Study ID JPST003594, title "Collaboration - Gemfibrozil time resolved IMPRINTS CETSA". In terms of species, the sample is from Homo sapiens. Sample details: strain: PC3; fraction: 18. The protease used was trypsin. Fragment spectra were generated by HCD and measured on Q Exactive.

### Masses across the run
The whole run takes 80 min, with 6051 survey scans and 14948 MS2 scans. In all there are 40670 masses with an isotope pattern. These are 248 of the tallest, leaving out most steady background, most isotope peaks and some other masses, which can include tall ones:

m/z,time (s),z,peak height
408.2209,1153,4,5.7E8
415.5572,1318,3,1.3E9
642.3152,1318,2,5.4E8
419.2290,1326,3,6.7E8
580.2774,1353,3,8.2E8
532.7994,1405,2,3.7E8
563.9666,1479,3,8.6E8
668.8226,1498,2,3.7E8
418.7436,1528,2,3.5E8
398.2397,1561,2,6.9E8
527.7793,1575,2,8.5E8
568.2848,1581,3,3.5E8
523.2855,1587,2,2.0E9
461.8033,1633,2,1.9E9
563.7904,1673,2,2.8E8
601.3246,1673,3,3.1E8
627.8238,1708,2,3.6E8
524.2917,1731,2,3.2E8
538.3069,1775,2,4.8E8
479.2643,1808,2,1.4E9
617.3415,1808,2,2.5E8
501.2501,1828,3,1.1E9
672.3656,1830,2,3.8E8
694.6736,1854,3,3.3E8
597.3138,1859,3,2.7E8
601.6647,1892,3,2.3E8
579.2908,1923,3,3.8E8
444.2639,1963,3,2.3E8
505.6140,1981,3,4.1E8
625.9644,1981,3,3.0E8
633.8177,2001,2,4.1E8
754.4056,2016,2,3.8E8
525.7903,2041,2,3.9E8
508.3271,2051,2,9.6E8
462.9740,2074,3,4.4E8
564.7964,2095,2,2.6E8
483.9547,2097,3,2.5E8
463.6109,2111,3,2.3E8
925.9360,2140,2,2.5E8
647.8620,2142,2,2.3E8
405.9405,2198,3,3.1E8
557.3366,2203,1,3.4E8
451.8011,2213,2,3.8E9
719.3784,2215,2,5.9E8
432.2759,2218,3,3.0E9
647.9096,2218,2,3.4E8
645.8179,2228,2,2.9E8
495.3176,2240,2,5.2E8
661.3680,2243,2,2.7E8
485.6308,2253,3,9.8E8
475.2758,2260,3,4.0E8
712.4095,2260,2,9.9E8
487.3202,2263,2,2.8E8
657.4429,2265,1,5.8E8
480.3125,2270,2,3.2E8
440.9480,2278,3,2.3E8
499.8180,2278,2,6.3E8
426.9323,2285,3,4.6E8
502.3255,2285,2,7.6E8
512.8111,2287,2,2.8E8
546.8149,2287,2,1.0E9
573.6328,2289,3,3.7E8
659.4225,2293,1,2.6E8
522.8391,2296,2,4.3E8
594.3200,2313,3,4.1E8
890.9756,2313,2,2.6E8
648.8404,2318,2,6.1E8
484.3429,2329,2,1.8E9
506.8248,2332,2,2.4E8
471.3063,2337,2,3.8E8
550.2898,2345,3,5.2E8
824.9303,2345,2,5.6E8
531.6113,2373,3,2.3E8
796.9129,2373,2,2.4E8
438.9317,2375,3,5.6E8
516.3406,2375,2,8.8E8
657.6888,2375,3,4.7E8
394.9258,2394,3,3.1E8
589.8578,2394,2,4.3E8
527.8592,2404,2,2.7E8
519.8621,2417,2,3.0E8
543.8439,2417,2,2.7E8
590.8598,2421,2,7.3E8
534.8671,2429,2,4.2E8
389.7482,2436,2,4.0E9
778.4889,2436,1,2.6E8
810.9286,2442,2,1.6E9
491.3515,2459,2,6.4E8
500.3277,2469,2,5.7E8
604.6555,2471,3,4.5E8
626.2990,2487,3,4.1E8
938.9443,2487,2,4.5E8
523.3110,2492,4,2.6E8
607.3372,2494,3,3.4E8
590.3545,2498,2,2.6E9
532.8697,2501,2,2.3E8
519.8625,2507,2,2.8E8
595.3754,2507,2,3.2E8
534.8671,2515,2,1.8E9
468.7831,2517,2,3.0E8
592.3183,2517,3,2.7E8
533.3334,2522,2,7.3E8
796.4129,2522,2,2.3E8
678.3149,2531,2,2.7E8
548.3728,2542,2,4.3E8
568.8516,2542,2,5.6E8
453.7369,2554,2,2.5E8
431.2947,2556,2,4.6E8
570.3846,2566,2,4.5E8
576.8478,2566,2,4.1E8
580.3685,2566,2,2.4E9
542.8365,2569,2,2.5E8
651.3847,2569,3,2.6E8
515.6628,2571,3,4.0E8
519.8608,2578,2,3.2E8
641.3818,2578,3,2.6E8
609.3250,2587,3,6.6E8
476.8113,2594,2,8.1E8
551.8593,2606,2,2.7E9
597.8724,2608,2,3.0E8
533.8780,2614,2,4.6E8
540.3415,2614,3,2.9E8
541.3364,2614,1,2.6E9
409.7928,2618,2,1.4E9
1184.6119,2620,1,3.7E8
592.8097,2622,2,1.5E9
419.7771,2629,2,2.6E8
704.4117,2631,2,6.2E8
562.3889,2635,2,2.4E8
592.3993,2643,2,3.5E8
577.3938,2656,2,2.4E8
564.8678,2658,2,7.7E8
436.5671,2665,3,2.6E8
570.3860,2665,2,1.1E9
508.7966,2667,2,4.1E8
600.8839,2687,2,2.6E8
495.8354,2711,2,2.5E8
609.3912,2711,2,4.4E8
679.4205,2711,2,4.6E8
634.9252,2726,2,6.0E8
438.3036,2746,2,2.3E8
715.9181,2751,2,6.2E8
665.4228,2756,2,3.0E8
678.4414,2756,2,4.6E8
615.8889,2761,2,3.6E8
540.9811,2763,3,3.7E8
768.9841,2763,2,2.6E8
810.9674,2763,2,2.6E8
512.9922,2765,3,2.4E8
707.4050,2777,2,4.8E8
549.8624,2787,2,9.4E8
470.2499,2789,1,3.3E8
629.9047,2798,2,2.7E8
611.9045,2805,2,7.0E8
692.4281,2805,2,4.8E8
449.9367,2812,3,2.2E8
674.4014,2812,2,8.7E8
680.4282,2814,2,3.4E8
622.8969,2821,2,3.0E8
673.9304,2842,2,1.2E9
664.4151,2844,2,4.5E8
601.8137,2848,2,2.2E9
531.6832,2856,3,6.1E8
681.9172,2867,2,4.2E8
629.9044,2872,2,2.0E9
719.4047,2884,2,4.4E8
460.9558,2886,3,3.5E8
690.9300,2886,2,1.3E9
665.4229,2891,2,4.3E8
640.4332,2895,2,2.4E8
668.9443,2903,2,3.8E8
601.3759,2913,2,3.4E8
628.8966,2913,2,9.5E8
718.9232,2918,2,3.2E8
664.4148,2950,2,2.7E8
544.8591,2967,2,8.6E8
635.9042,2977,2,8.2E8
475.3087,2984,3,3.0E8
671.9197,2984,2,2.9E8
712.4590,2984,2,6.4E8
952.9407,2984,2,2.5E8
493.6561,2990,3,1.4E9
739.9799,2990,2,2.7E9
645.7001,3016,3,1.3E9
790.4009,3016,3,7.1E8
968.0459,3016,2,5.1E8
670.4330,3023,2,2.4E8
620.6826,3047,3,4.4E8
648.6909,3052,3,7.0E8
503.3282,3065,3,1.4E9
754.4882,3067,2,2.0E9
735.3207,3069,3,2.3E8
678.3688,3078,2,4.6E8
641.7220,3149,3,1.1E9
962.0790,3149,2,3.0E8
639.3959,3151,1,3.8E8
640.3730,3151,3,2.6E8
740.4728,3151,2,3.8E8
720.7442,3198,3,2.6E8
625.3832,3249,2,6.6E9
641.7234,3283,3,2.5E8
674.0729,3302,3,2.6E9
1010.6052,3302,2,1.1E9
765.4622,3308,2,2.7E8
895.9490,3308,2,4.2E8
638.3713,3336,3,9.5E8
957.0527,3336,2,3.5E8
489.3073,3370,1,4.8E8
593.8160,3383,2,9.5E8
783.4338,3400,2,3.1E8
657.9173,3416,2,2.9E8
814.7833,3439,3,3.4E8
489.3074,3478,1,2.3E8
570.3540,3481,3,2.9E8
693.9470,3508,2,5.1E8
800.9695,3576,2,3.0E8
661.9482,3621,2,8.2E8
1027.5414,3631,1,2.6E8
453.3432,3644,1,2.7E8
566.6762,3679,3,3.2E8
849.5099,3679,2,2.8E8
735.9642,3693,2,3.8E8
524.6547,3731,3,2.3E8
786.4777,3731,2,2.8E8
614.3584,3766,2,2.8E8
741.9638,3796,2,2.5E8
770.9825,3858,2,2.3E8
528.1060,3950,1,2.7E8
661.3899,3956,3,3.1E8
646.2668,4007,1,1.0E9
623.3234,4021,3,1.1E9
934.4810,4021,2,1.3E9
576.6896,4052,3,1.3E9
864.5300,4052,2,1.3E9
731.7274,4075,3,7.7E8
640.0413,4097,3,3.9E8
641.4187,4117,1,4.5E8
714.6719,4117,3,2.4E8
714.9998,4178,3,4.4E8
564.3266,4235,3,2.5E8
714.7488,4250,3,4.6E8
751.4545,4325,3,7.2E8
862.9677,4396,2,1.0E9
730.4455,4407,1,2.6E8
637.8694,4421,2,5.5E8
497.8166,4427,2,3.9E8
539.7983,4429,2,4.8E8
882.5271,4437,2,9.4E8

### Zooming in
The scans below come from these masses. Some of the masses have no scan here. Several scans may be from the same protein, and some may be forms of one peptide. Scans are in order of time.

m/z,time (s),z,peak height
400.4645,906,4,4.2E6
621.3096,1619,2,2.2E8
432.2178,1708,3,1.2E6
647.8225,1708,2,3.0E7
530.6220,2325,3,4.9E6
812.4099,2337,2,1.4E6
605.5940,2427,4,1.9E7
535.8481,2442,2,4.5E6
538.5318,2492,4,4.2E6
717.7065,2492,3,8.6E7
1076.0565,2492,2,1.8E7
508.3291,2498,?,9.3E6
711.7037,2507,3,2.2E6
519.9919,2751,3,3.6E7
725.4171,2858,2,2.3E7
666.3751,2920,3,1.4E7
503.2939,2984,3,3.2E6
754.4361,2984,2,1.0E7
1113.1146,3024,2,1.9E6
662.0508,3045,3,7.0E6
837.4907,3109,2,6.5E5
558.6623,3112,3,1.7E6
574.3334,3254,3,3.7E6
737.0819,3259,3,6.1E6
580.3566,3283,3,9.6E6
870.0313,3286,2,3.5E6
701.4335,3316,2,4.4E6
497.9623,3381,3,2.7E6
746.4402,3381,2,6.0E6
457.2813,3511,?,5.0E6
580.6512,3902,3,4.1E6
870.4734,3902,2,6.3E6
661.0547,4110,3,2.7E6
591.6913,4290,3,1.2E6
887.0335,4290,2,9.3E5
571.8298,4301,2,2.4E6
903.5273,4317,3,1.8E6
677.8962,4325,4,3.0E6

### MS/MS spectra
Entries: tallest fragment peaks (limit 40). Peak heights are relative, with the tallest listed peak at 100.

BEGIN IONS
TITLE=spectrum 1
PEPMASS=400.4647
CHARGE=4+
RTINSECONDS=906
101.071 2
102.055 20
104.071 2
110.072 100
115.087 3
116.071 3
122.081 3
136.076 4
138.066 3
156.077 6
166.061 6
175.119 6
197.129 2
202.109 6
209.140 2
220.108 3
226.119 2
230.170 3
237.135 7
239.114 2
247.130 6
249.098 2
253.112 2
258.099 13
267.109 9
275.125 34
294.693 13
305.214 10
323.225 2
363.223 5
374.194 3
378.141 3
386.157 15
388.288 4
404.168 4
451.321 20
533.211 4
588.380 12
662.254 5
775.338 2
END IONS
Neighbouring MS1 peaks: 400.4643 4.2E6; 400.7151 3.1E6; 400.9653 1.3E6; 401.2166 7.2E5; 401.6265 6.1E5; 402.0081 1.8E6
Best candidate: HHEEEIVHHK[TMTpro] (0.99)
Fragment assignments:
110.072,immonium H
275.125,b2
102.055,immonium E
451.321,y1
386.157,b3-H2O
294.693,y2^2+
588.380,y2
305.214,whole tag
267.109,b4^2+
237.135,int VH
247.130,a2
363.223,y3^2+
662.254,b5
533.211,b4
404.168,b3
374.194,int VHH
138.066,b2^2+
209.140,int VH-CO
775.338,b6

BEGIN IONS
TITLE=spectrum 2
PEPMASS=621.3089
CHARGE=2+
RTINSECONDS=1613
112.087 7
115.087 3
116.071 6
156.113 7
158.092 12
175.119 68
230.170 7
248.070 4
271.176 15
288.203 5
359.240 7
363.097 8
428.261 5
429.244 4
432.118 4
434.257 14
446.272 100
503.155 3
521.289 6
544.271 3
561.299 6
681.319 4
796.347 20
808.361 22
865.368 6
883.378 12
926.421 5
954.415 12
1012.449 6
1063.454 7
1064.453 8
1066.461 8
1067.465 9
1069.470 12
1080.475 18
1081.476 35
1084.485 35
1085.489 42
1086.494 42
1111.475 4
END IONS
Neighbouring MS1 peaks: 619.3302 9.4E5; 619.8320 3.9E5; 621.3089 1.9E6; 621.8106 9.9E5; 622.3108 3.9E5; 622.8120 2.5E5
Best candidate: [TMTpro]-ESC[Carbamidomethyl]DSALR (0.99)
Fragment assignments:
446.272,y4
175.119,y1
808.361,y7
796.347,b4
271.176,y2-NH3
434.257,b1
954.415,b6
883.378,b5
158.092,y1-NH3
363.097,int SC[Carbamidomethyl]D
359.240,y3
112.087,immonium R-NH3
561.299,y5
521.289,b2
865.368,b5-H2O
926.421,a6
428.261,y4-H2O
288.203,y2
681.319,b3
248.070,int SC[Carbamidomethyl]
429.244,y4-NH3
544.271,y5-NH3

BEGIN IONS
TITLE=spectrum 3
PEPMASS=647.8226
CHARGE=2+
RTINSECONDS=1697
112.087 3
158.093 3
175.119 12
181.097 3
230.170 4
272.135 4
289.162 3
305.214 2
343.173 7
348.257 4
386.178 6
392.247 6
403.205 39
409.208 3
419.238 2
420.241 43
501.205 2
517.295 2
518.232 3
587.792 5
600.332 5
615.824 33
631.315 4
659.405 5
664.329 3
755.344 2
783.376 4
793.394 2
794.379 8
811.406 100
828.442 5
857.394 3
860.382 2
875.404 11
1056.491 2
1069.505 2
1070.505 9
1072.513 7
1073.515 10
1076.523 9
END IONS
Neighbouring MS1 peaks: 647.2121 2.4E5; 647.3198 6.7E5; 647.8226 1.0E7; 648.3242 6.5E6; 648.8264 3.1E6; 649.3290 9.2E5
Best candidate: [TMTpro]-DPM[Oxidation]IDNNR (0.99)
Fragment assignments:
811.406,y7-CH4SO
420.241,b1
403.205,y3
615.824,precursor-CH4SO^2+
175.119,y1
875.404,y7
386.178,y3-NH3
392.247,a1
828.442,b5-CH4SO
600.332,b3-CH4SO
272.135,y2-NH3
631.315,y5
857.394,y7-H2O
664.329,b3
112.087,immonium R-NH3
158.093,y1-NH3
518.232,y4
289.162,y2
517.295,b2
501.205,y4-NH3
305.214,whole tag

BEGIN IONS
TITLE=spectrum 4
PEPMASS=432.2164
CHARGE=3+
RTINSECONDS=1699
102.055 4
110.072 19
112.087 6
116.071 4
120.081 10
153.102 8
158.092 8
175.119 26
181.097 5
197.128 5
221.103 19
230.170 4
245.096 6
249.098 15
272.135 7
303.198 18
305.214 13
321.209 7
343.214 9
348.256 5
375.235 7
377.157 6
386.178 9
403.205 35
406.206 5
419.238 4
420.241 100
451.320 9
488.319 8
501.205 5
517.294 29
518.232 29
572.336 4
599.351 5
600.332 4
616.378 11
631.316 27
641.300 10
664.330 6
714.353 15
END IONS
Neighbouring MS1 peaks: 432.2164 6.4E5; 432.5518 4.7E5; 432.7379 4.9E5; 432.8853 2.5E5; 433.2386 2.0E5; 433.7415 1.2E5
Same neutral mass as scan 3, at another charge and at about the same time. Recurring here: that scan's b1, b2, b3, y1, y3, y4 and y5.
Best candidate: [TMTpro]-DPM[Oxidation]IDNNR (0.99)
Fragment assignments:
420.241,b1
403.205,y3
518.232,y4
517.294,b2
631.316,y5
175.119,y1
714.353,y6-CH4SO
305.214,whole tag
386.178,y3-NH3
158.092,y1-NH3
272.135,y2-NH3
664.330,b3
112.087,immonium R-NH3
245.096,int PM[Oxidation]
501.205,y4-NH3
600.332,b3-CH4SO

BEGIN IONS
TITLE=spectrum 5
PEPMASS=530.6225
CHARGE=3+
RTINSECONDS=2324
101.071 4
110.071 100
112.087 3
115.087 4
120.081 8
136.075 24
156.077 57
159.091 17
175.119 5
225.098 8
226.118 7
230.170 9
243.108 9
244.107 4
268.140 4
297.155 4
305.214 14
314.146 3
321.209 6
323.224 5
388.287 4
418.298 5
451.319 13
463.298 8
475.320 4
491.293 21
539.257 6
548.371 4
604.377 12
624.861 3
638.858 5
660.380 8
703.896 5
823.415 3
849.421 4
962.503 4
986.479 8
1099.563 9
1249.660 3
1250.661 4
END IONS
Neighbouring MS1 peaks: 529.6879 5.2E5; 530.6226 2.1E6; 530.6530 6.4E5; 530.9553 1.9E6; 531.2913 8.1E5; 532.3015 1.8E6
Best candidate: [TMTpro]-WLYQRPQASH (0.99)
Fragment assignments:
110.071,immonium H
156.077,y1
136.075,immonium Y
491.293,b1
159.091,immonium W
305.214,whole tag
604.377,b2
243.108,y2
1099.563,y9
463.298,a1
225.098,y2-H2O
986.479,y8
226.118,int PQ
539.257,y5
638.858,b7^2+
101.071,immonium Q
297.155,int PQA
823.415,y7
112.087,immonium R-NH3
314.146,y3

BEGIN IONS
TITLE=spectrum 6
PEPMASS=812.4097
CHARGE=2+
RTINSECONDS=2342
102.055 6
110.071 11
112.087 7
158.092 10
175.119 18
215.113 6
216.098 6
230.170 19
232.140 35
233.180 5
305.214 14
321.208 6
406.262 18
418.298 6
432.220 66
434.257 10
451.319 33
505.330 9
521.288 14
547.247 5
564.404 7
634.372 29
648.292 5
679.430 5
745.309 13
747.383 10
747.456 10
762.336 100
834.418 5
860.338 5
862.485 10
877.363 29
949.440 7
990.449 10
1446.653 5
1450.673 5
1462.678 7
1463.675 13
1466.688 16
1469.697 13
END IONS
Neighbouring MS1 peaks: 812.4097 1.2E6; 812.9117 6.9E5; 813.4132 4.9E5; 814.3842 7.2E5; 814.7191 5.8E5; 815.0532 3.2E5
Best candidate: [TMTpro]-TVEIN[Deamidated]NTDAEGR (0.99)
Fragment assignments:
762.336,y7
432.220,y4
232.140,y2
877.363,y8
634.372,b3
175.119,y1
406.262,b1
305.214,whole tag
745.309,y7-NH3
747.456,b4
990.449,y9
158.092,y1-NH3
862.485,b5
505.330,b2
112.087,immonium R-NH3
216.098,int NT
102.055,immonium E
215.113,y2-NH3
860.338,y8-NH3
648.292,y6
547.247,y5

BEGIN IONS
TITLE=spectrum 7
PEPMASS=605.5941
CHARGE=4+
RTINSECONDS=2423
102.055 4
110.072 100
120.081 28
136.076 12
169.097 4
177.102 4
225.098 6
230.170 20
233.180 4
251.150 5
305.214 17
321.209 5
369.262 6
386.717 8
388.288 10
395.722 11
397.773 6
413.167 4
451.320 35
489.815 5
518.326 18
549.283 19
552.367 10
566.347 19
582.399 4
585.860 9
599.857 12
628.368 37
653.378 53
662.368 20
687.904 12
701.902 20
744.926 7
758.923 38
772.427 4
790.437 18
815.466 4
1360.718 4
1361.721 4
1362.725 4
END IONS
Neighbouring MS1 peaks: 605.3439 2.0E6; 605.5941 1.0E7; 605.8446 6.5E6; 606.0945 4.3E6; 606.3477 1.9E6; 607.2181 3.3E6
Best candidate: [TMTpro]-K[TMTpro]GPSGYGFNLHSDK[TMTpro] (0.99)
Fragment assignments:
110.072,immonium H
653.378,y3
758.923,b9^2+
628.368,b7^2+
451.320,y1
120.081,immonium F
701.902,b8^2+
566.347,y2
518.326,b5^2+
790.437,y4
305.214,whole tag
136.076,immonium Y
599.857,b6^2+
395.722,y4^2+
386.717,y4-H2O^2+
225.098,int HS
369.262,b1^2+
397.773,b2^2+
489.815,b4^2+
251.150,int LH
815.466,b10^2+
772.427,y4-H2O

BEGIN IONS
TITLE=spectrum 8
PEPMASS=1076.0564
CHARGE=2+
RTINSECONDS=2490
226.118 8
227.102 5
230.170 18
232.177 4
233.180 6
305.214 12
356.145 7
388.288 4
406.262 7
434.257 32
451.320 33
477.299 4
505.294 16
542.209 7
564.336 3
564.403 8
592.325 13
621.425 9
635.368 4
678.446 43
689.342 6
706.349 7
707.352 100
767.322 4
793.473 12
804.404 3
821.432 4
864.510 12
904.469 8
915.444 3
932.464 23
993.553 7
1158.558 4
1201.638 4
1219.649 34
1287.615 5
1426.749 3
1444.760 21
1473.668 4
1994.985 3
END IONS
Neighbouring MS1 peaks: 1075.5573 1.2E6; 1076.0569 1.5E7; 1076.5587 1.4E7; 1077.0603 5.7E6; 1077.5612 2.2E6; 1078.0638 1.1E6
Best candidate: [TMTpro]-EASDPQPEEADGGLK[TMTpro] (0.99)
Fragment assignments:
707.352,b4
678.446,y4
1219.649,y9
451.320,y1
434.257,b1
932.464,b6
1444.760,y11
505.294,b2
592.325,b3
793.473,y5
864.510,y6
305.214,whole tag
621.425,y3
226.118,int PQ
904.469,a6
564.403,y2
542.209,int PEEAD
406.262,a1
993.553,y7
356.145,int PEE
689.342,b4-H2O
227.102,int PE
1473.668,b11
1201.638,y9-H2O
1158.558,b8
477.299,a2
564.336,a3
915.444,b6-NH3
804.404,b5
1426.749,y11-H2O

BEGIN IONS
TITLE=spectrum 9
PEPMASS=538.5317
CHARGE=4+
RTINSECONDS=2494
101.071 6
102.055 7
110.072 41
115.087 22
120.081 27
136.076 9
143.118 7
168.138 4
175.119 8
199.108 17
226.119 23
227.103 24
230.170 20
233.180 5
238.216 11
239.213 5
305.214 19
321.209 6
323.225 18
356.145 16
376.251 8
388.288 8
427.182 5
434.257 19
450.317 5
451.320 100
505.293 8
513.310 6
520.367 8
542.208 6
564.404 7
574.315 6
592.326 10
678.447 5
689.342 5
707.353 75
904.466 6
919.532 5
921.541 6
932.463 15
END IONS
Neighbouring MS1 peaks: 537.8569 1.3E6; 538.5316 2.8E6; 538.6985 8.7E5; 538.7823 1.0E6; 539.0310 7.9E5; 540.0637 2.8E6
Same neutral mass as scan 8, at another charge and at about the same time. Recurring here: scan 8's b1, b2, b3, b4, b6, y1, y2 and y4.
Best candidate: [TMTpro]-EASDPQPEEADGGLK[TMTpro] (0.99)
Fragment assignments:
451.320,y1
707.353,b4
227.103,int PE
226.119,int PQ
434.257,b1
305.214,whole tag
199.108,int PE-CO
356.145,int PEE
932.463,b6
592.326,b3
505.293,b2
102.055,immonium E
564.404,y2
542.208,int PEEAD
101.071,immonium Q
574.315,b3-H2O
904.466,a6
689.342,b4-H2O
427.182,int PEEA
678.447,y4

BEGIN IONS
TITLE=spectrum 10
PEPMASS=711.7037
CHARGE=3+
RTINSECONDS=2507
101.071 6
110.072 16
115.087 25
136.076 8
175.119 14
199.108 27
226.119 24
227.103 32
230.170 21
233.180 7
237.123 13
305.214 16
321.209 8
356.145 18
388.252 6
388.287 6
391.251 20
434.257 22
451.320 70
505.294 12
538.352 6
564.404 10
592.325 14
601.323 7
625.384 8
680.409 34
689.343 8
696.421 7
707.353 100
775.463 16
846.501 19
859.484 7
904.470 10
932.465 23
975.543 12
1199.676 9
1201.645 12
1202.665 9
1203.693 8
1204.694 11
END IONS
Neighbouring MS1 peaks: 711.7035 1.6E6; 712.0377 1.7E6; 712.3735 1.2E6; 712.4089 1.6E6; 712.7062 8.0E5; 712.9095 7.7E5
Against scan 9, the neutral mass is about 18.01 Da lighter. Recurring here: scan 9's b1, b2, b3, b4, b6, y1 and y2.
Best candidate: [TMTpro]-EASDPQPEEAD[Dehydrated]GGLK[TMTpro] (0.85)
Fragment assignments:
707.353,b4
451.320,y1
227.103,int PE
199.108,int PE-CO
226.119,int PQ
932.465,b6
434.257,b1
846.501,y6
356.145,int PEE
775.463,y5
305.214,whole tag
592.325,b3
505.294,b2
975.543,y7
1201.645,y9
904.470,a6
564.404,y2
689.343,b4-H2O
601.323,y9^2+
101.071,immonium Q

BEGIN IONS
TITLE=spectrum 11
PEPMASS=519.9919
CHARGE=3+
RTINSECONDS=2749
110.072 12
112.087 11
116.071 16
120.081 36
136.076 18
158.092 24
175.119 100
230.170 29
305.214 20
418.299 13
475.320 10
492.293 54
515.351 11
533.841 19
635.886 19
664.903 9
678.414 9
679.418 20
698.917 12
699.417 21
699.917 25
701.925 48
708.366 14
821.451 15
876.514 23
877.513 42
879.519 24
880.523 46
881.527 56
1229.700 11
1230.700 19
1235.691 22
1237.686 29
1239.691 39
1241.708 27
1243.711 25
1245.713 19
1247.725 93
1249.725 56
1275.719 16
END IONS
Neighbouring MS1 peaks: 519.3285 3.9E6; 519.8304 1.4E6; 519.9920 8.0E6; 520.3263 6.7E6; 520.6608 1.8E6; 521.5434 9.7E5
Best candidate: [TMTpro]-K[TMTpro]LSEFGIR (0.99)
Fragment assignments:
175.119,y1
492.293,y4
120.081,immonium F
158.092,y1-NH3
305.214,whole tag
533.841,b4^2+
635.886,b6^2+
821.451,y7
708.366,y6
112.087,immonium R-NH3

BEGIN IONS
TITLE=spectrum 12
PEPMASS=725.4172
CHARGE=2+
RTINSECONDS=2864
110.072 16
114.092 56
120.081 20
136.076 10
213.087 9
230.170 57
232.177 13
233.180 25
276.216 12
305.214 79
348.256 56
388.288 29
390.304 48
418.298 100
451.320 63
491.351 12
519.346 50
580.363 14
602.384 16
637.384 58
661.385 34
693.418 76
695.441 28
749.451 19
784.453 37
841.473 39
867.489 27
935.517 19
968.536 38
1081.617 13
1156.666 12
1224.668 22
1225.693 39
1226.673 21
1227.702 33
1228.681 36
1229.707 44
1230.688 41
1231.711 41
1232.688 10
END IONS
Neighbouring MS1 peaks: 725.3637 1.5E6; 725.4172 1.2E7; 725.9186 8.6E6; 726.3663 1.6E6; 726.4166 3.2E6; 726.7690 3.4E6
Best candidate: [TMTpro]-LTM[Oxidation]FGEK[TMTpro] (0.99)
Fragment assignments:
418.298,b1
305.214,whole tag
693.418,precursor-CH4SO^2+
451.320,y1
637.384,y3
519.346,b2
390.304,a1
968.536,y6-CH4SO
784.453,y4
867.489,y5-CH4SO
120.081,immonium F
749.451,b4-CH4SO
935.517,b6-CH4SO
602.384,b3-CH4SO
580.363,y2
491.351,a2

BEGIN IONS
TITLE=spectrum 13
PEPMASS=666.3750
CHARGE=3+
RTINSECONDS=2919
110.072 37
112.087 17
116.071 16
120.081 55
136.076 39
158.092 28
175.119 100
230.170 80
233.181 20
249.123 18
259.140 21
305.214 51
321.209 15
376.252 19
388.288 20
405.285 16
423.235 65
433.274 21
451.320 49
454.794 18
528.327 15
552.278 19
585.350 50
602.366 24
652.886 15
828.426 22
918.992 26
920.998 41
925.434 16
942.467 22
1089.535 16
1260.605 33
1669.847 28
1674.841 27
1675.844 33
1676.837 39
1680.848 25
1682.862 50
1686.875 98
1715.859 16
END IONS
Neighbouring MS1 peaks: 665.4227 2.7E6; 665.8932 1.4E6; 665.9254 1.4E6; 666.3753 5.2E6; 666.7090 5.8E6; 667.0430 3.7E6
Best candidate: [TMTpro]-K[TMTpro]GNFNYIEFTR (0.99)
Fragment assignments:
175.119,y1
423.235,y3
120.081,immonium F
305.214,whole tag
585.350,b5^2+
136.076,immonium Y
1260.605,y10
158.092,y1-NH3
828.426,y6
942.467,y7
259.140,y2-NH3
552.278,y4
454.794,b3^2+
112.087,immonium R-NH3
1089.535,y8
925.434,y7-NH3
528.327,b4^2+

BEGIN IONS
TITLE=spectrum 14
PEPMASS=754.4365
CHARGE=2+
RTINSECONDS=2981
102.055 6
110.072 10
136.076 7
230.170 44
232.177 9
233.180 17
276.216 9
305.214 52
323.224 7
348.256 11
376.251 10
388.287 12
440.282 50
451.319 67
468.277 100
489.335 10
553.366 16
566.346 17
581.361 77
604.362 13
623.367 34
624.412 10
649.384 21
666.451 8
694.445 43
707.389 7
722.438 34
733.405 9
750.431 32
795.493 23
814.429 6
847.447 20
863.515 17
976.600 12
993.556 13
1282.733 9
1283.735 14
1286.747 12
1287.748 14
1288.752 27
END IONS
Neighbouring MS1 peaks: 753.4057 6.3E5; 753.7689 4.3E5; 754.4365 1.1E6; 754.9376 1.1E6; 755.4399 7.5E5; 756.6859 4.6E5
Best candidate: [TMTpro]-YLLTM[Oxidation]DK[TMTpro] (0.99)
Fragment assignments:
468.277,b1
581.361,b2
451.319,y1
305.214,whole tag
440.282,a1
694.445,b3
722.438,precursor-CH4SO^2+
750.431,y4-CH4SO
795.493,b4
649.384,y3-CH4SO
863.515,y5-CH4SO
566.346,y2
553.366,a2
993.556,b6-CH4SO
976.600,y6-CH4SO
666.451,a3
136.076,immonium Y
814.429,y4

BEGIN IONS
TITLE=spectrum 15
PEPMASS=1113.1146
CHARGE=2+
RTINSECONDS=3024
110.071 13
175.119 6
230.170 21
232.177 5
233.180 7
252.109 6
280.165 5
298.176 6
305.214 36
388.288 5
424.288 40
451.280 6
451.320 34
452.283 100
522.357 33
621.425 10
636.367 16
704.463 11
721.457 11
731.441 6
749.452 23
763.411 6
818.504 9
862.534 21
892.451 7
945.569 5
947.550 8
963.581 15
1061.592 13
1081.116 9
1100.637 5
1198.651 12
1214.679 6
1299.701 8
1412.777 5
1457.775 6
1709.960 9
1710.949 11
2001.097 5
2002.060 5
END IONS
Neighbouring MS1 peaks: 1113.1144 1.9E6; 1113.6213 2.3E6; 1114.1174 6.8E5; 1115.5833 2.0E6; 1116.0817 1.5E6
Best candidate: [TMTpro]-FPSLLTHNENM[Oxidation]VAK[TMTpro] (0.99)
Fragment assignments:
452.283,b1
424.288,a1
305.214,whole tag
451.320,y1
522.357,y2
749.452,b4
862.534,b5
636.367,b3
963.581,b6
1061.592,y7-CH4SO
110.071,immonium H
1198.651,y8-CH4SO
721.457,a4
704.463,y4-CH4SO
1710.949,y13-CH4SO isotope
621.425,y3
1709.960,y13-CH4SO
1081.116,precursor-CH4SO^2+
818.504,y5-CH4SO
947.550,y6-CH4SO
1299.701,y9-CH4SO
1457.775,b10
298.176,int PSL
1214.679,b8
252.109,int HN
731.441,b4-H2O
1100.637,b7
1412.777,y10-CH4SO
945.569,b6-H2O
280.165,int PSL-H2O

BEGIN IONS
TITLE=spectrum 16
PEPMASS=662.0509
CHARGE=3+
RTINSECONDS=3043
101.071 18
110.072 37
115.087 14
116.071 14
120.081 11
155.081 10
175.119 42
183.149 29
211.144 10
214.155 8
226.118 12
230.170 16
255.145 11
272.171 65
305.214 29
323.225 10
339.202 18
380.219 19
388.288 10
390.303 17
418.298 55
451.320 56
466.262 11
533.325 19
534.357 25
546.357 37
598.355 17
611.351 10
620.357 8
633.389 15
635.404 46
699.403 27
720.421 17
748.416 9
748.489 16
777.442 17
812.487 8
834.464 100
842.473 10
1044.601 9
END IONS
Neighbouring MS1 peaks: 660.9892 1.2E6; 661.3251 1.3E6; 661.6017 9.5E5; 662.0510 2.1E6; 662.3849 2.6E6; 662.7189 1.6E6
Best candidate: [TMTpro]-IQSSGGPLQITM[Oxidation]K[TMTpro] (0.99)
Fragment assignments:
834.464,b6
451.320,y1
418.298,b1
635.404,y3-CH4SO
546.357,b2
183.149,int PL-CO
305.214,whole tag
699.403,y3
534.357,y2-CH4SO
339.202,int PLQ
101.071,immonium Q
777.442,b5
598.355,y2
720.421,b4
390.303,a1
748.489,y4-CH4SO
633.389,b3
211.144,int PL
155.081,int GP
1044.601,b8
812.487,y4

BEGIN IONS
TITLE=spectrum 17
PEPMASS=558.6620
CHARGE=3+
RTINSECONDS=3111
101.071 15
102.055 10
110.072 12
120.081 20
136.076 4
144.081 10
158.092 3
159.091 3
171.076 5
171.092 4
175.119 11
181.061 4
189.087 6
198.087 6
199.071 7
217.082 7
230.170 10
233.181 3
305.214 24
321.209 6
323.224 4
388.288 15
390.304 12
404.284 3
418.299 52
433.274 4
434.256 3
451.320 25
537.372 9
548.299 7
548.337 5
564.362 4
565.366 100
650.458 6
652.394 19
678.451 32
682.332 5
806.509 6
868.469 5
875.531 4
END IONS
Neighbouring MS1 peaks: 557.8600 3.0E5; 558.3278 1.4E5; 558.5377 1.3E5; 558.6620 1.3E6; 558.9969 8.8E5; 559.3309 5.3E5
Best candidate: [TMTpro]-LFLQSESNK[TMTpro] (0.99)
Fragment assignments:
565.366,b2
418.299,b1
678.451,b3
451.320,y1
305.214,whole tag
120.081,immonium F
652.394,y3
101.071,immonium Q
390.304,a1
102.055,immonium E
537.372,a2
217.082,int SE
199.071,int SE-H2O
189.087,int SE-CO
650.458,a3
806.509,b4
548.337,y2-NH3
868.469,y5
875.531,b5-H2O

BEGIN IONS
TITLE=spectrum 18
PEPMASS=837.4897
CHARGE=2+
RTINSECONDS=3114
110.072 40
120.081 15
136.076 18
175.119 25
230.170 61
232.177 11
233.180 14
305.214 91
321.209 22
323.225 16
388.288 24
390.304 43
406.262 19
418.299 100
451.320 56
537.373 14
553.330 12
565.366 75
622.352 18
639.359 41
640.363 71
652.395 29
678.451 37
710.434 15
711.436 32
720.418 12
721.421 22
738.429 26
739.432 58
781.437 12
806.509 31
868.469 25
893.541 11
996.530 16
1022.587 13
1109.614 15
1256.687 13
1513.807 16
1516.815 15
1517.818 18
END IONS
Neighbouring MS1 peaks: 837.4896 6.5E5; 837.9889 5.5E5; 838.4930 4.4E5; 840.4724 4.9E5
Same neutral mass as scan 17, at another charge and at about the same time. Shared peaks include that scan's b1, b2, b3, b4, y1, y3 and y5.
Best candidate: [TMTpro]-LFLQSESNK[TMTpro] (0.99)
Fragment assignments:
418.299,b1
305.214,whole tag
565.366,b2
451.320,y1
390.304,a1
678.451,b3
806.509,b4
652.395,y3
868.469,y5
996.530,y6
120.081,immonium F
1109.614,b7
537.373,a2
1022.587,b6
1256.687,y8
781.437,y4
893.541,b5

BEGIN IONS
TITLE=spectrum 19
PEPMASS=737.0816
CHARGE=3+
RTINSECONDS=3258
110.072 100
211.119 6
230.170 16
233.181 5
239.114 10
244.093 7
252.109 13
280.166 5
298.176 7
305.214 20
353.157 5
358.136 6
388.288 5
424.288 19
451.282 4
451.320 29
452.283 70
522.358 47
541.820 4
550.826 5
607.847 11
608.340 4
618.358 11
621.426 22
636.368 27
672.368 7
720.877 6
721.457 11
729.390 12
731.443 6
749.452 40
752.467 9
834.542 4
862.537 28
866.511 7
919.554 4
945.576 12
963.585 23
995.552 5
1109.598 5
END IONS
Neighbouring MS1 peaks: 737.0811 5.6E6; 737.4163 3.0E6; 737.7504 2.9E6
Relative to scan 15, this peptide measures about 15.99 Da lighter. Shared peaks include scan 15's b1, b3, b4, b5, b6, y1, y2 and y3.
Best candidate: [TMTpro]-FPSLLTHNENMVAK[TMTpro] (0.99)
Fragment assignments:
110.072,immonium H
452.283,b1
522.358,y2
749.452,b4
451.320,y1
862.537,b5
636.368,b3
963.585,b6
621.426,y3
305.214,whole tag
424.288,a1
252.109,int HN
945.576,b6-H2O
729.390,b10^2+
721.457,a4
607.847,b8^2+
618.358,b3-H2O
239.114,int TH
752.467,y4
244.093,int NE
672.368,b9^2+
866.511,y5
298.176,int PSL
358.136,int NEN
720.877,b10-NH3^2+
731.443,b4-H2O
211.119,int TH-CO
353.157,int THN
550.826,b7^2+
1109.598,y7
995.552,y6
280.166,int PSL-H2O
834.542,a5
541.820,b7-H2O^2+

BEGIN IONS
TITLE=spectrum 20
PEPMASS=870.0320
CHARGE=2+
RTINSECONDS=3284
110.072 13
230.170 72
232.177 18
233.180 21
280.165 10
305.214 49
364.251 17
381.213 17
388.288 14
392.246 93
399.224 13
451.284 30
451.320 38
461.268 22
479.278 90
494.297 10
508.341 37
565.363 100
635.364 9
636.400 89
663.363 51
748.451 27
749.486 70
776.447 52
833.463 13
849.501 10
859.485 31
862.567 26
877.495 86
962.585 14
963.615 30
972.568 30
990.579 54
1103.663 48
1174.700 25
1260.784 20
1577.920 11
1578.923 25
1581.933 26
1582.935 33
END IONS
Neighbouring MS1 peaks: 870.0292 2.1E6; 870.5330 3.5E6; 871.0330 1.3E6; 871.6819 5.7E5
Best candidate: [TMTpro]-SSPSLTILAGGK[TMTpro] (0.99)
Fragment assignments:
565.363,y3
392.246,b1
479.278,b2
636.400,y4
877.495,b6
749.486,y5
990.579,b7
776.447,b5
663.363,b4
305.214,whole tag
1103.663,b8
451.320,y1
508.341,y2
859.485,b6-H2O
963.615,y7
451.284,a2
972.568,b7-H2O
748.451,a5
862.567,y6
1174.700,b9
461.268,b2-H2O
1260.784,y10
364.251,a1
962.585,a7
399.224,int PSLT
849.501,a6
635.364,a4

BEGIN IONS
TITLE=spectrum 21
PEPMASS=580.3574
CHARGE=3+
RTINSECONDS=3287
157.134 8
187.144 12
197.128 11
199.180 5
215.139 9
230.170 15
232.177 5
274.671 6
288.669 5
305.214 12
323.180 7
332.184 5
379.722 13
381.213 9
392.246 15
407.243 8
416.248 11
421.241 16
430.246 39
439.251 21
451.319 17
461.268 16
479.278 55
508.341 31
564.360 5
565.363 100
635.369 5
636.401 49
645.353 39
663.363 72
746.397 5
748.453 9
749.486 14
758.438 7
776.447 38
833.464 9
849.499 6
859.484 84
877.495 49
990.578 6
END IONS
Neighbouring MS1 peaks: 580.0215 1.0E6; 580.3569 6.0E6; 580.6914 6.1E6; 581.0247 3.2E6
The same neutral mass as scan 20, at another charge and at about the same time. The peaks in common include scan 20's b5, b6, b7, y1, y2, y3, y4 and y5.
Best candidate: [TMTpro]-SSPSLTILAGGK[TMTpro] (0.99)
Fragment assignments:
565.363,y3
859.484,b6-H2O
663.363,b4
479.278,b2
636.401,y4
877.495,b6
645.353,b4-H2O
776.447,b5
508.341,y2
451.319,y1
461.268,b2-H2O
392.246,b1
749.486,y5
305.214,whole tag
187.144,int LT-CO
197.128,int LT-H2O
215.139,int LT
748.453,a5
758.438,b5-H2O
274.671,y3-NH3^2+
990.578,b7
849.499,a6
635.369,a4

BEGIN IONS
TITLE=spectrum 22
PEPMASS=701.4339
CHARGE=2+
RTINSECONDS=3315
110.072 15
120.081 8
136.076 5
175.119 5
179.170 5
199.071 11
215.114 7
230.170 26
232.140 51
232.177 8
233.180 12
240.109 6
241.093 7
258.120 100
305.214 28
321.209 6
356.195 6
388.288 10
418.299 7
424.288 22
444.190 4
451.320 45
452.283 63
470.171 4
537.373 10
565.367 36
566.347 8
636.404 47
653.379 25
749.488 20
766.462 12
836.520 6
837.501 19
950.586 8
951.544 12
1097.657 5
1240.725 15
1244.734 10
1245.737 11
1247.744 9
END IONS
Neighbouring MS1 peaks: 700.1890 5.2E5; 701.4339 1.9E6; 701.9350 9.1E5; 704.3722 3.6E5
Best candidate: [TMTpro]-FIALSDK[TMTpro] (0.99)
Fragment assignments:
452.283,b1
636.404,b3
451.320,y1
565.367,b2
305.214,whole tag
653.379,y3
424.288,a1
749.488,b4
837.501,y5
766.462,y4
951.544,b6
537.373,a2
120.081,immonium F
566.347,y2
950.586,y6
836.520,b5

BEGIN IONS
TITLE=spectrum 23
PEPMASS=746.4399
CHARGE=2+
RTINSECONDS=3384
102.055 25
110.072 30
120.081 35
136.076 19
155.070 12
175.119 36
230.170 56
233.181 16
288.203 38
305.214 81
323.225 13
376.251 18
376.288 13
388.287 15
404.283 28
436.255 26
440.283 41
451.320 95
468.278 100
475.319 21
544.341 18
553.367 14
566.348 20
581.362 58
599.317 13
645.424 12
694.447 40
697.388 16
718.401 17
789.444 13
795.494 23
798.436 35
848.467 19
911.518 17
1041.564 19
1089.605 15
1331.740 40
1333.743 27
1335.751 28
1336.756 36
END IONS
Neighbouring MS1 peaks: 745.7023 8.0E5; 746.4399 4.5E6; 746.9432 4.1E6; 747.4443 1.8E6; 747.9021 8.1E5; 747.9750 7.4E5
Against scan 14, the neutral mass is about 15.99 Da lighter. The peaks in common include scan 14's b1, b2, b3, b4, y1 and y2. Moved by the same mass: scan 14's y4 to 798.436.
Best candidate: [TMTpro]-YLLTMDK[TMTpro] (0.99)
Fragment assignments:
468.278,b1
451.320,y1
305.214,whole tag
581.362,b2
440.283,a1
694.447,b3
798.436,y4
795.494,b4
566.348,y2
136.076,immonium Y
1041.564,b6
911.518,y5
697.388,y3
553.367,a2

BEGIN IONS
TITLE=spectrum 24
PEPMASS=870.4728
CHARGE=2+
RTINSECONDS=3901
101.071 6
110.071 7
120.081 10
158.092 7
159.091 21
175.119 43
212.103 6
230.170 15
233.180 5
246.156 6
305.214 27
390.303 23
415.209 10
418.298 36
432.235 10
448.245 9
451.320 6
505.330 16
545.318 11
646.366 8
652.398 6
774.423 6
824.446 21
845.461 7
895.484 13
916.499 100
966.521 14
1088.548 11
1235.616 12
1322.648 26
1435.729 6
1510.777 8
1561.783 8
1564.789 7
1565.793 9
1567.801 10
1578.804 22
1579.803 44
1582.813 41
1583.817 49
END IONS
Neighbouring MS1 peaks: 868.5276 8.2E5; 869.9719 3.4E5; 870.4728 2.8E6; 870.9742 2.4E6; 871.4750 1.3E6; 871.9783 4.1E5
Best candidate: [TMTpro]-LSFGDAAQTLWAR (0.99)
Fragment assignments:
916.499,y8
175.119,y1
418.298,b1
305.214,whole tag
1322.648,y12
390.303,a1
824.446,b5
159.091,immonium W
505.330,b2
966.521,b7
895.484,b6
1235.616,y11
1088.548,y10
545.318,y4
415.209,y3-NH3
120.081,immonium F
432.235,y3
646.366,y5
158.092,y1-NH3
845.461,y7
246.156,y2
652.398,b3
101.071,immonium Q
774.423,y6

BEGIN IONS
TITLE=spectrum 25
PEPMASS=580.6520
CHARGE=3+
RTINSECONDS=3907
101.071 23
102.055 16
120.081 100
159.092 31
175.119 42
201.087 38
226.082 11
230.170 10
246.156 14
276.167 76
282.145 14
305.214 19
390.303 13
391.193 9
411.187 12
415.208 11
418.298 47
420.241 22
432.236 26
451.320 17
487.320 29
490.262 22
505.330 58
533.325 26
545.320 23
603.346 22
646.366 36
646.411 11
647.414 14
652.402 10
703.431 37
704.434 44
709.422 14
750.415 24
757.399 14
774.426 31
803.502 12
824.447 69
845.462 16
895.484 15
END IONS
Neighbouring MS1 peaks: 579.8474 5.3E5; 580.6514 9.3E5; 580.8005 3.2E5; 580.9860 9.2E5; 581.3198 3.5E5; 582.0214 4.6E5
The same neutral mass as scan 24, in a different charge state and at about the same time. Shared peaks include that scan's b6, y1, y2, y3, y4, y5, y6 and y7.
Best candidate: [TMTpro]-LSFGDAAQTLWAR (0.99)
Fragment assignments:
120.081,immonium F
824.447,b5
505.330,b2
418.298,b1
175.119,y1
646.366,y5
159.092,immonium W
774.426,y6
487.320,b2-H2O
432.236,y3
101.071,immonium Q
545.320,y4
305.214,whole tag
845.462,y7
895.484,b6
246.156,y2
757.399,y6-NH3
709.422,b4
390.303,a1
415.208,y3-NH3
652.402,b3

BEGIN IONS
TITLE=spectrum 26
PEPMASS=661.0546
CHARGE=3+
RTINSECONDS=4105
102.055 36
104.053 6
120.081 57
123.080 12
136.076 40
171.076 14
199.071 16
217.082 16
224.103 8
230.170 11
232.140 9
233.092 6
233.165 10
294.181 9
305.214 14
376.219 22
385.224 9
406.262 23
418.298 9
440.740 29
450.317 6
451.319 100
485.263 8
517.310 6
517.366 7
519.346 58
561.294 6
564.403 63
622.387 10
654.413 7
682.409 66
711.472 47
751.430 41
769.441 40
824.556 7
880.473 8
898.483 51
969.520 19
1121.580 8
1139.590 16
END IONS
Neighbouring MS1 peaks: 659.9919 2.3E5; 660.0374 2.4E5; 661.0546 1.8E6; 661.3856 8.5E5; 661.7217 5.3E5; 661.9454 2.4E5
Best candidate: [TMTpro]-TLYSEATSLFIK[TMTpro] (0.99)
Fragment assignments:
451.319,y1
682.409,b3
564.403,y2
519.346,b2
120.081,immonium F
898.483,b5
711.472,y3
751.430,b4-H2O
769.441,b4
136.076,immonium Y
102.055,immonium E
406.262,b1
969.520,b6
217.082,int SE
1139.590,b8-H2O
199.071,int SE-H2O
305.214,whole tag
880.473,b5-H2O
654.413,a3
824.556,y4

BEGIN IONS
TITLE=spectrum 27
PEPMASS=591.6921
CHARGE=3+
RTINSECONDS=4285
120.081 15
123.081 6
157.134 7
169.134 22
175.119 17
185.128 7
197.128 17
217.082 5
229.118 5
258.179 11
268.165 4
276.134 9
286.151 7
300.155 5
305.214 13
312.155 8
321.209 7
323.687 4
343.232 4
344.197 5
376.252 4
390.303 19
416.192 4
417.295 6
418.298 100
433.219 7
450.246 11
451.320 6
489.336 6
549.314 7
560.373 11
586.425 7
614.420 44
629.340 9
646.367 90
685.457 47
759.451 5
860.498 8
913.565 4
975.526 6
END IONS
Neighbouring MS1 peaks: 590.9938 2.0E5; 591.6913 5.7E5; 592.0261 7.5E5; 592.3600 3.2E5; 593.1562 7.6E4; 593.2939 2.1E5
Best candidate: [TMTpro]-IPVALDTIPVFQR (0.99)
Fragment assignments:
418.298,b1
646.367,y5
685.457,b4
614.420,b3
169.134,int PV-CO
390.303,a1
175.119,y1
197.128,int PV
120.081,immonium F
305.214,whole tag
450.246,y3
629.340,y5-NH3
276.134,int FQ
860.498,y7
433.219,y3-NH3
549.314,y4
586.425,a3
185.128,int AL
286.151,y2-NH3
157.134,int AL-CO
975.526,y8
229.118,int LD
344.197,int PVF
300.155,int ALD
217.082,int DT
759.451,y6
268.165,int PVA
323.687,y5^2+
913.565,b6

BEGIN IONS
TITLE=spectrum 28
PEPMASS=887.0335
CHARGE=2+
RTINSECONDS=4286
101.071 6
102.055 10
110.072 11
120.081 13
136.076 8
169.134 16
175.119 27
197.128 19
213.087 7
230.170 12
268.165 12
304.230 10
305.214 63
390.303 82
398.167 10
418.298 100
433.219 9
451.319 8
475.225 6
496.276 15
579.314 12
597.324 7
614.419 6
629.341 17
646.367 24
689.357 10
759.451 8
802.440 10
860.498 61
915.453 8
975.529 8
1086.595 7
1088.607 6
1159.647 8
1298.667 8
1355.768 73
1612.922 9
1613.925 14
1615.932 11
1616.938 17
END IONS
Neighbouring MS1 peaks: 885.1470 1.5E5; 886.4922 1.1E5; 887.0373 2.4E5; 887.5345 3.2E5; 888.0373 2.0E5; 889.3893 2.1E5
The same neutral mass as scan 27, at another charge and at about the same time. Shared peaks include that scan's b1, b3, y1, y5, y6, y7 and y8.
Best candidate: [TMTpro]-IPVALDTIPVFQR (0.99)
Fragment assignments:
418.298,b1
390.303,a1
1355.768,y12
305.214,whole tag
860.498,y7
175.119,y1
646.367,y5
197.128,int PV
629.341,y5-NH3
169.134,int PV-CO
496.276,int PVALD
120.081,immonium F
268.165,int PVA
433.219,y3-NH3
975.529,y8
1159.647,y10
759.451,y6
597.324,int PVALDT
614.419,b3
1088.607,y9
101.071,immonium Q

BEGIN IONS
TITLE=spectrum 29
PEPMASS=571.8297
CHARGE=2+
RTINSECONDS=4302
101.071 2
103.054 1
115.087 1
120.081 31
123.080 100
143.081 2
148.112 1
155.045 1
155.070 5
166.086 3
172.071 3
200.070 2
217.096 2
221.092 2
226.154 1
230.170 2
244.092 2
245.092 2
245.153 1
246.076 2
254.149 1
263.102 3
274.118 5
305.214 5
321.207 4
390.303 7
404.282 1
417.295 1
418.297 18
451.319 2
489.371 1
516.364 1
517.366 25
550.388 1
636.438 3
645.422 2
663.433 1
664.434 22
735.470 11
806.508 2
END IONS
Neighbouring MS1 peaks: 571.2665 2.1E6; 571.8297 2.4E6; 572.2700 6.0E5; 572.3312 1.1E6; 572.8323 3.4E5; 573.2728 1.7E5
Best candidate: [TMTpro]-IVFAAGNF (0.99)
Fragment assignments:
120.081,immonium F
517.366,b2
664.434,b3
418.297,b1
735.470,b4
390.303,a1
305.214,whole tag
166.086,y1
172.071,int GN
636.438,a3
263.102,y2-NH3
143.081,int AA
806.508,b5
489.371,a2
115.087,int AA-CO

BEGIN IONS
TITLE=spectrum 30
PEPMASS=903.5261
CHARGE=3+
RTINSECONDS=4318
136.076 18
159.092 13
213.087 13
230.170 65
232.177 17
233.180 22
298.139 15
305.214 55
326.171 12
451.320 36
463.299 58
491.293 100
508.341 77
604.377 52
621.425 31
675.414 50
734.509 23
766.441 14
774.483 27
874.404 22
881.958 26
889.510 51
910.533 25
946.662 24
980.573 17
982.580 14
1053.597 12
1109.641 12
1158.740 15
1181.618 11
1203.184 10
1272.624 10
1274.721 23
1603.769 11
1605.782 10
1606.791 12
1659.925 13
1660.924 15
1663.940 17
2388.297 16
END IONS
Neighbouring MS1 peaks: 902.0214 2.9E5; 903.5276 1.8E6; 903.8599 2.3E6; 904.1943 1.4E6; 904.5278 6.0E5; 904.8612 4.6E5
Best candidate: [TMTpro]-WLAVDYENVRPDIVLLGK[TMTpro] (0.99)
Fragment assignments:
491.293,b1
508.341,y2
463.299,a1
305.214,whole tag
604.377,b2
889.510,b5
675.414,b3
451.320,y1
621.425,y3
774.483,b4
881.958,b12^2+
910.533,y13^2+
946.662,y6
734.509,y4
136.076,immonium Y
1158.740,y8
213.087,int PD
159.092,immonium W
1109.641,y17^2+
326.171,int PDI
1181.618,b7

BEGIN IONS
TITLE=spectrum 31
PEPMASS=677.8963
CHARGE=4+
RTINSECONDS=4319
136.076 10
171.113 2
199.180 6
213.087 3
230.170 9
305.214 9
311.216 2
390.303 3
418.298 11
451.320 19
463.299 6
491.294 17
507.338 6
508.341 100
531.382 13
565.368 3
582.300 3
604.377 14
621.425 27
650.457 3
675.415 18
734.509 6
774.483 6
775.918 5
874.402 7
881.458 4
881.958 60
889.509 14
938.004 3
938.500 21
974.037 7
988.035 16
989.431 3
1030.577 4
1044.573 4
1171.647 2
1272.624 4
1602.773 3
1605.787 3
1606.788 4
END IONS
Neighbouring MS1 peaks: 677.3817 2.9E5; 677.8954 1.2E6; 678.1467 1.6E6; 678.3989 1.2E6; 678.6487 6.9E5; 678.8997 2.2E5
Same neutral mass as scan 30, at another charge and at about the same time. Recurring here: that scan's b3, b4, b5, b12^2+, y1, y2, y3 and y4.
Best candidate: [TMTpro]-WLAVDYENVRPDIVLLGK[TMTpro] (0.99)
Fragment assignments:
508.341,y2
881.958,b12^2+
621.425,y3
938.500,b13^2+
451.320,y1
675.415,b3
491.294,b1
988.035,b14^2+
604.377,b2
889.509,b5
136.076,immonium Y
305.214,whole tag
774.483,b4
734.509,y4
463.299,a1
775.918,b10^2+
1044.573,b15^2+
213.087,int PD
171.113,int AV
311.216,y3^2+

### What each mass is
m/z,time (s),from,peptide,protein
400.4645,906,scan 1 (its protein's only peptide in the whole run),HHEEEIVHHK[TMTpro],ATP5IF1 (rests on one peptide)
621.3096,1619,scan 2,[TMTpro]-ESC[Carbamidomethyl]DSALR,CAPZA1
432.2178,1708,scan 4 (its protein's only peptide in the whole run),[TMTpro]-DPM[Oxidation]IDNNR,PRMT5 (rests on one peptide)
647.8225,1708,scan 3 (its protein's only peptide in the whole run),[TMTpro]-DPM[Oxidation]IDNNR,PRMT5 (rests on one peptide)
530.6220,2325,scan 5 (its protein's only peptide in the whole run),[TMTpro]-WLYQRPQASH,UROD (rests on one peptide)
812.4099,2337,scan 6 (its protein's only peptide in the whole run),[TMTpro]-TVEIN[Deamidated]NTDAEGR,NPEPL1 (rests on one peptide)
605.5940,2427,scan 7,[TMTpro]-K[TMTpro]GPSGYGFNLHSDK[TMTpro],NHERF1
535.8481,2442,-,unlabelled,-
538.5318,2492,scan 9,[TMTpro]-EASDPQPEEADGGLK[TMTpro],CAPZA1
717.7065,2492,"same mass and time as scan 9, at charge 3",[TMTpro]-EASDPQPEEADGGLK[TMTpro],CAPZA1
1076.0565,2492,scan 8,[TMTpro]-EASDPQPEEADGGLK[TMTpro],CAPZA1
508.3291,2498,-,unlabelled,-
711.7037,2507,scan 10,[TMTpro]-EASDPQPEEAD[Dehydrated]GGLK[TMTpro],CAPZA1
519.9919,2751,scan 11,[TMTpro]-K[TMTpro]LSEFGIR,UBA2
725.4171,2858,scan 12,[TMTpro]-LTM[Oxidation]FGEK[TMTpro],MYL12A (or a close relative)
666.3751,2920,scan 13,[TMTpro]-K[TMTpro]GNFNYIEFTR,MYL12A (or a close relative)
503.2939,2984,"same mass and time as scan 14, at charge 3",[TMTpro]-YLLTM[Oxidation]DK[TMTpro],UBA2
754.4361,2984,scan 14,[TMTpro]-YLLTM[Oxidation]DK[TMTpro],UBA2
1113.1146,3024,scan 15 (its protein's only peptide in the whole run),[TMTpro]-FPSLLTHNENM[Oxidation]VAK[TMTpro],RPL10A (rests on one peptide)
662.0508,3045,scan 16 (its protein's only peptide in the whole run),[TMTpro]-IQSSGGPLQITM[Oxidation]K[TMTpro],PPCS (rests on one peptide)
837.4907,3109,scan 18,[TMTpro]-LFLQSESNK[TMTpro],CLPP
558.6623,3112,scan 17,[TMTpro]-LFLQSESNK[TMTpro],CLPP
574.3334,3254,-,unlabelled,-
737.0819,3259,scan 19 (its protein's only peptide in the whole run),[TMTpro]-FPSLLTHNENMVAK[TMTpro],RPL10A (rests on one peptide)
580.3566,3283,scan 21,[TMTpro]-SSPSLTILAGGK[TMTpro],ALDH4A1
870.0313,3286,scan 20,[TMTpro]-SSPSLTILAGGK[TMTpro],ALDH4A1
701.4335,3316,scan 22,[TMTpro]-FIALSDK[TMTpro],SIRT1
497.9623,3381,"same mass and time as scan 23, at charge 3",[TMTpro]-YLLTMDK[TMTpro],UBA2
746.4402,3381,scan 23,[TMTpro]-YLLTMDK[TMTpro],UBA2
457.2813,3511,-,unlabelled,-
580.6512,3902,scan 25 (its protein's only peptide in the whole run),[TMTpro]-LSFGDAAQTLWAR,DIP2B (rests on one peptide)
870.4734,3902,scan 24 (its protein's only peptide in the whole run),[TMTpro]-LSFGDAAQTLWAR,DIP2B (rests on one peptide)
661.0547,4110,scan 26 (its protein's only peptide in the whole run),[TMTpro]-TLYSEATSLFIK[TMTpro],THEM4 (rests on one peptide)
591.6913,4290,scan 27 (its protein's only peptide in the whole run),[TMTpro]-IPVALDTIPVFQR,GANC (rests on one peptide)
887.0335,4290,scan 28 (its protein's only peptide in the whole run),[TMTpro]-IPVALDTIPVFQR,GANC (rests on one peptide)
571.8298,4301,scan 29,[TMTpro]-IVFAAGNF,OAT
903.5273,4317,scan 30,[TMTpro]-WLAVDYENVRPDIVLLGK[TMTpro],OAT
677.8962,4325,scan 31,[TMTpro]-WLAVDYENVRPDIVLLGK[TMTpro],OAT

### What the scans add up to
- Scans 2, 8, 9 and 10: 2 peptides of F-actin-capping protein subunit alpha-1 (CAPZA1, P52907). These scans cover residues 104-118 and 122-129 of its 286 residues.
- Scans 11, 14 and 23: 2 peptides of SUMO-activating enzyme subunit 2 (UBA2, Q9UBT2). These scans cover residues 265-271 and 505-512 of its 640 residues.
- Scans 12 and 13: 2 peptides of Myosin regulatory light chain 12A (MYL12A, P19105). These scans cover residues 86-92 and 150-160 of its 171 residues. Each could also come from a close relative.
- Scans 29, 30 and 31: 2 peptides of Ornithine aminotransferase, mitochondrial (OAT, P04181). These scans cover residues 170-177 and 275-292 of its 439 residues.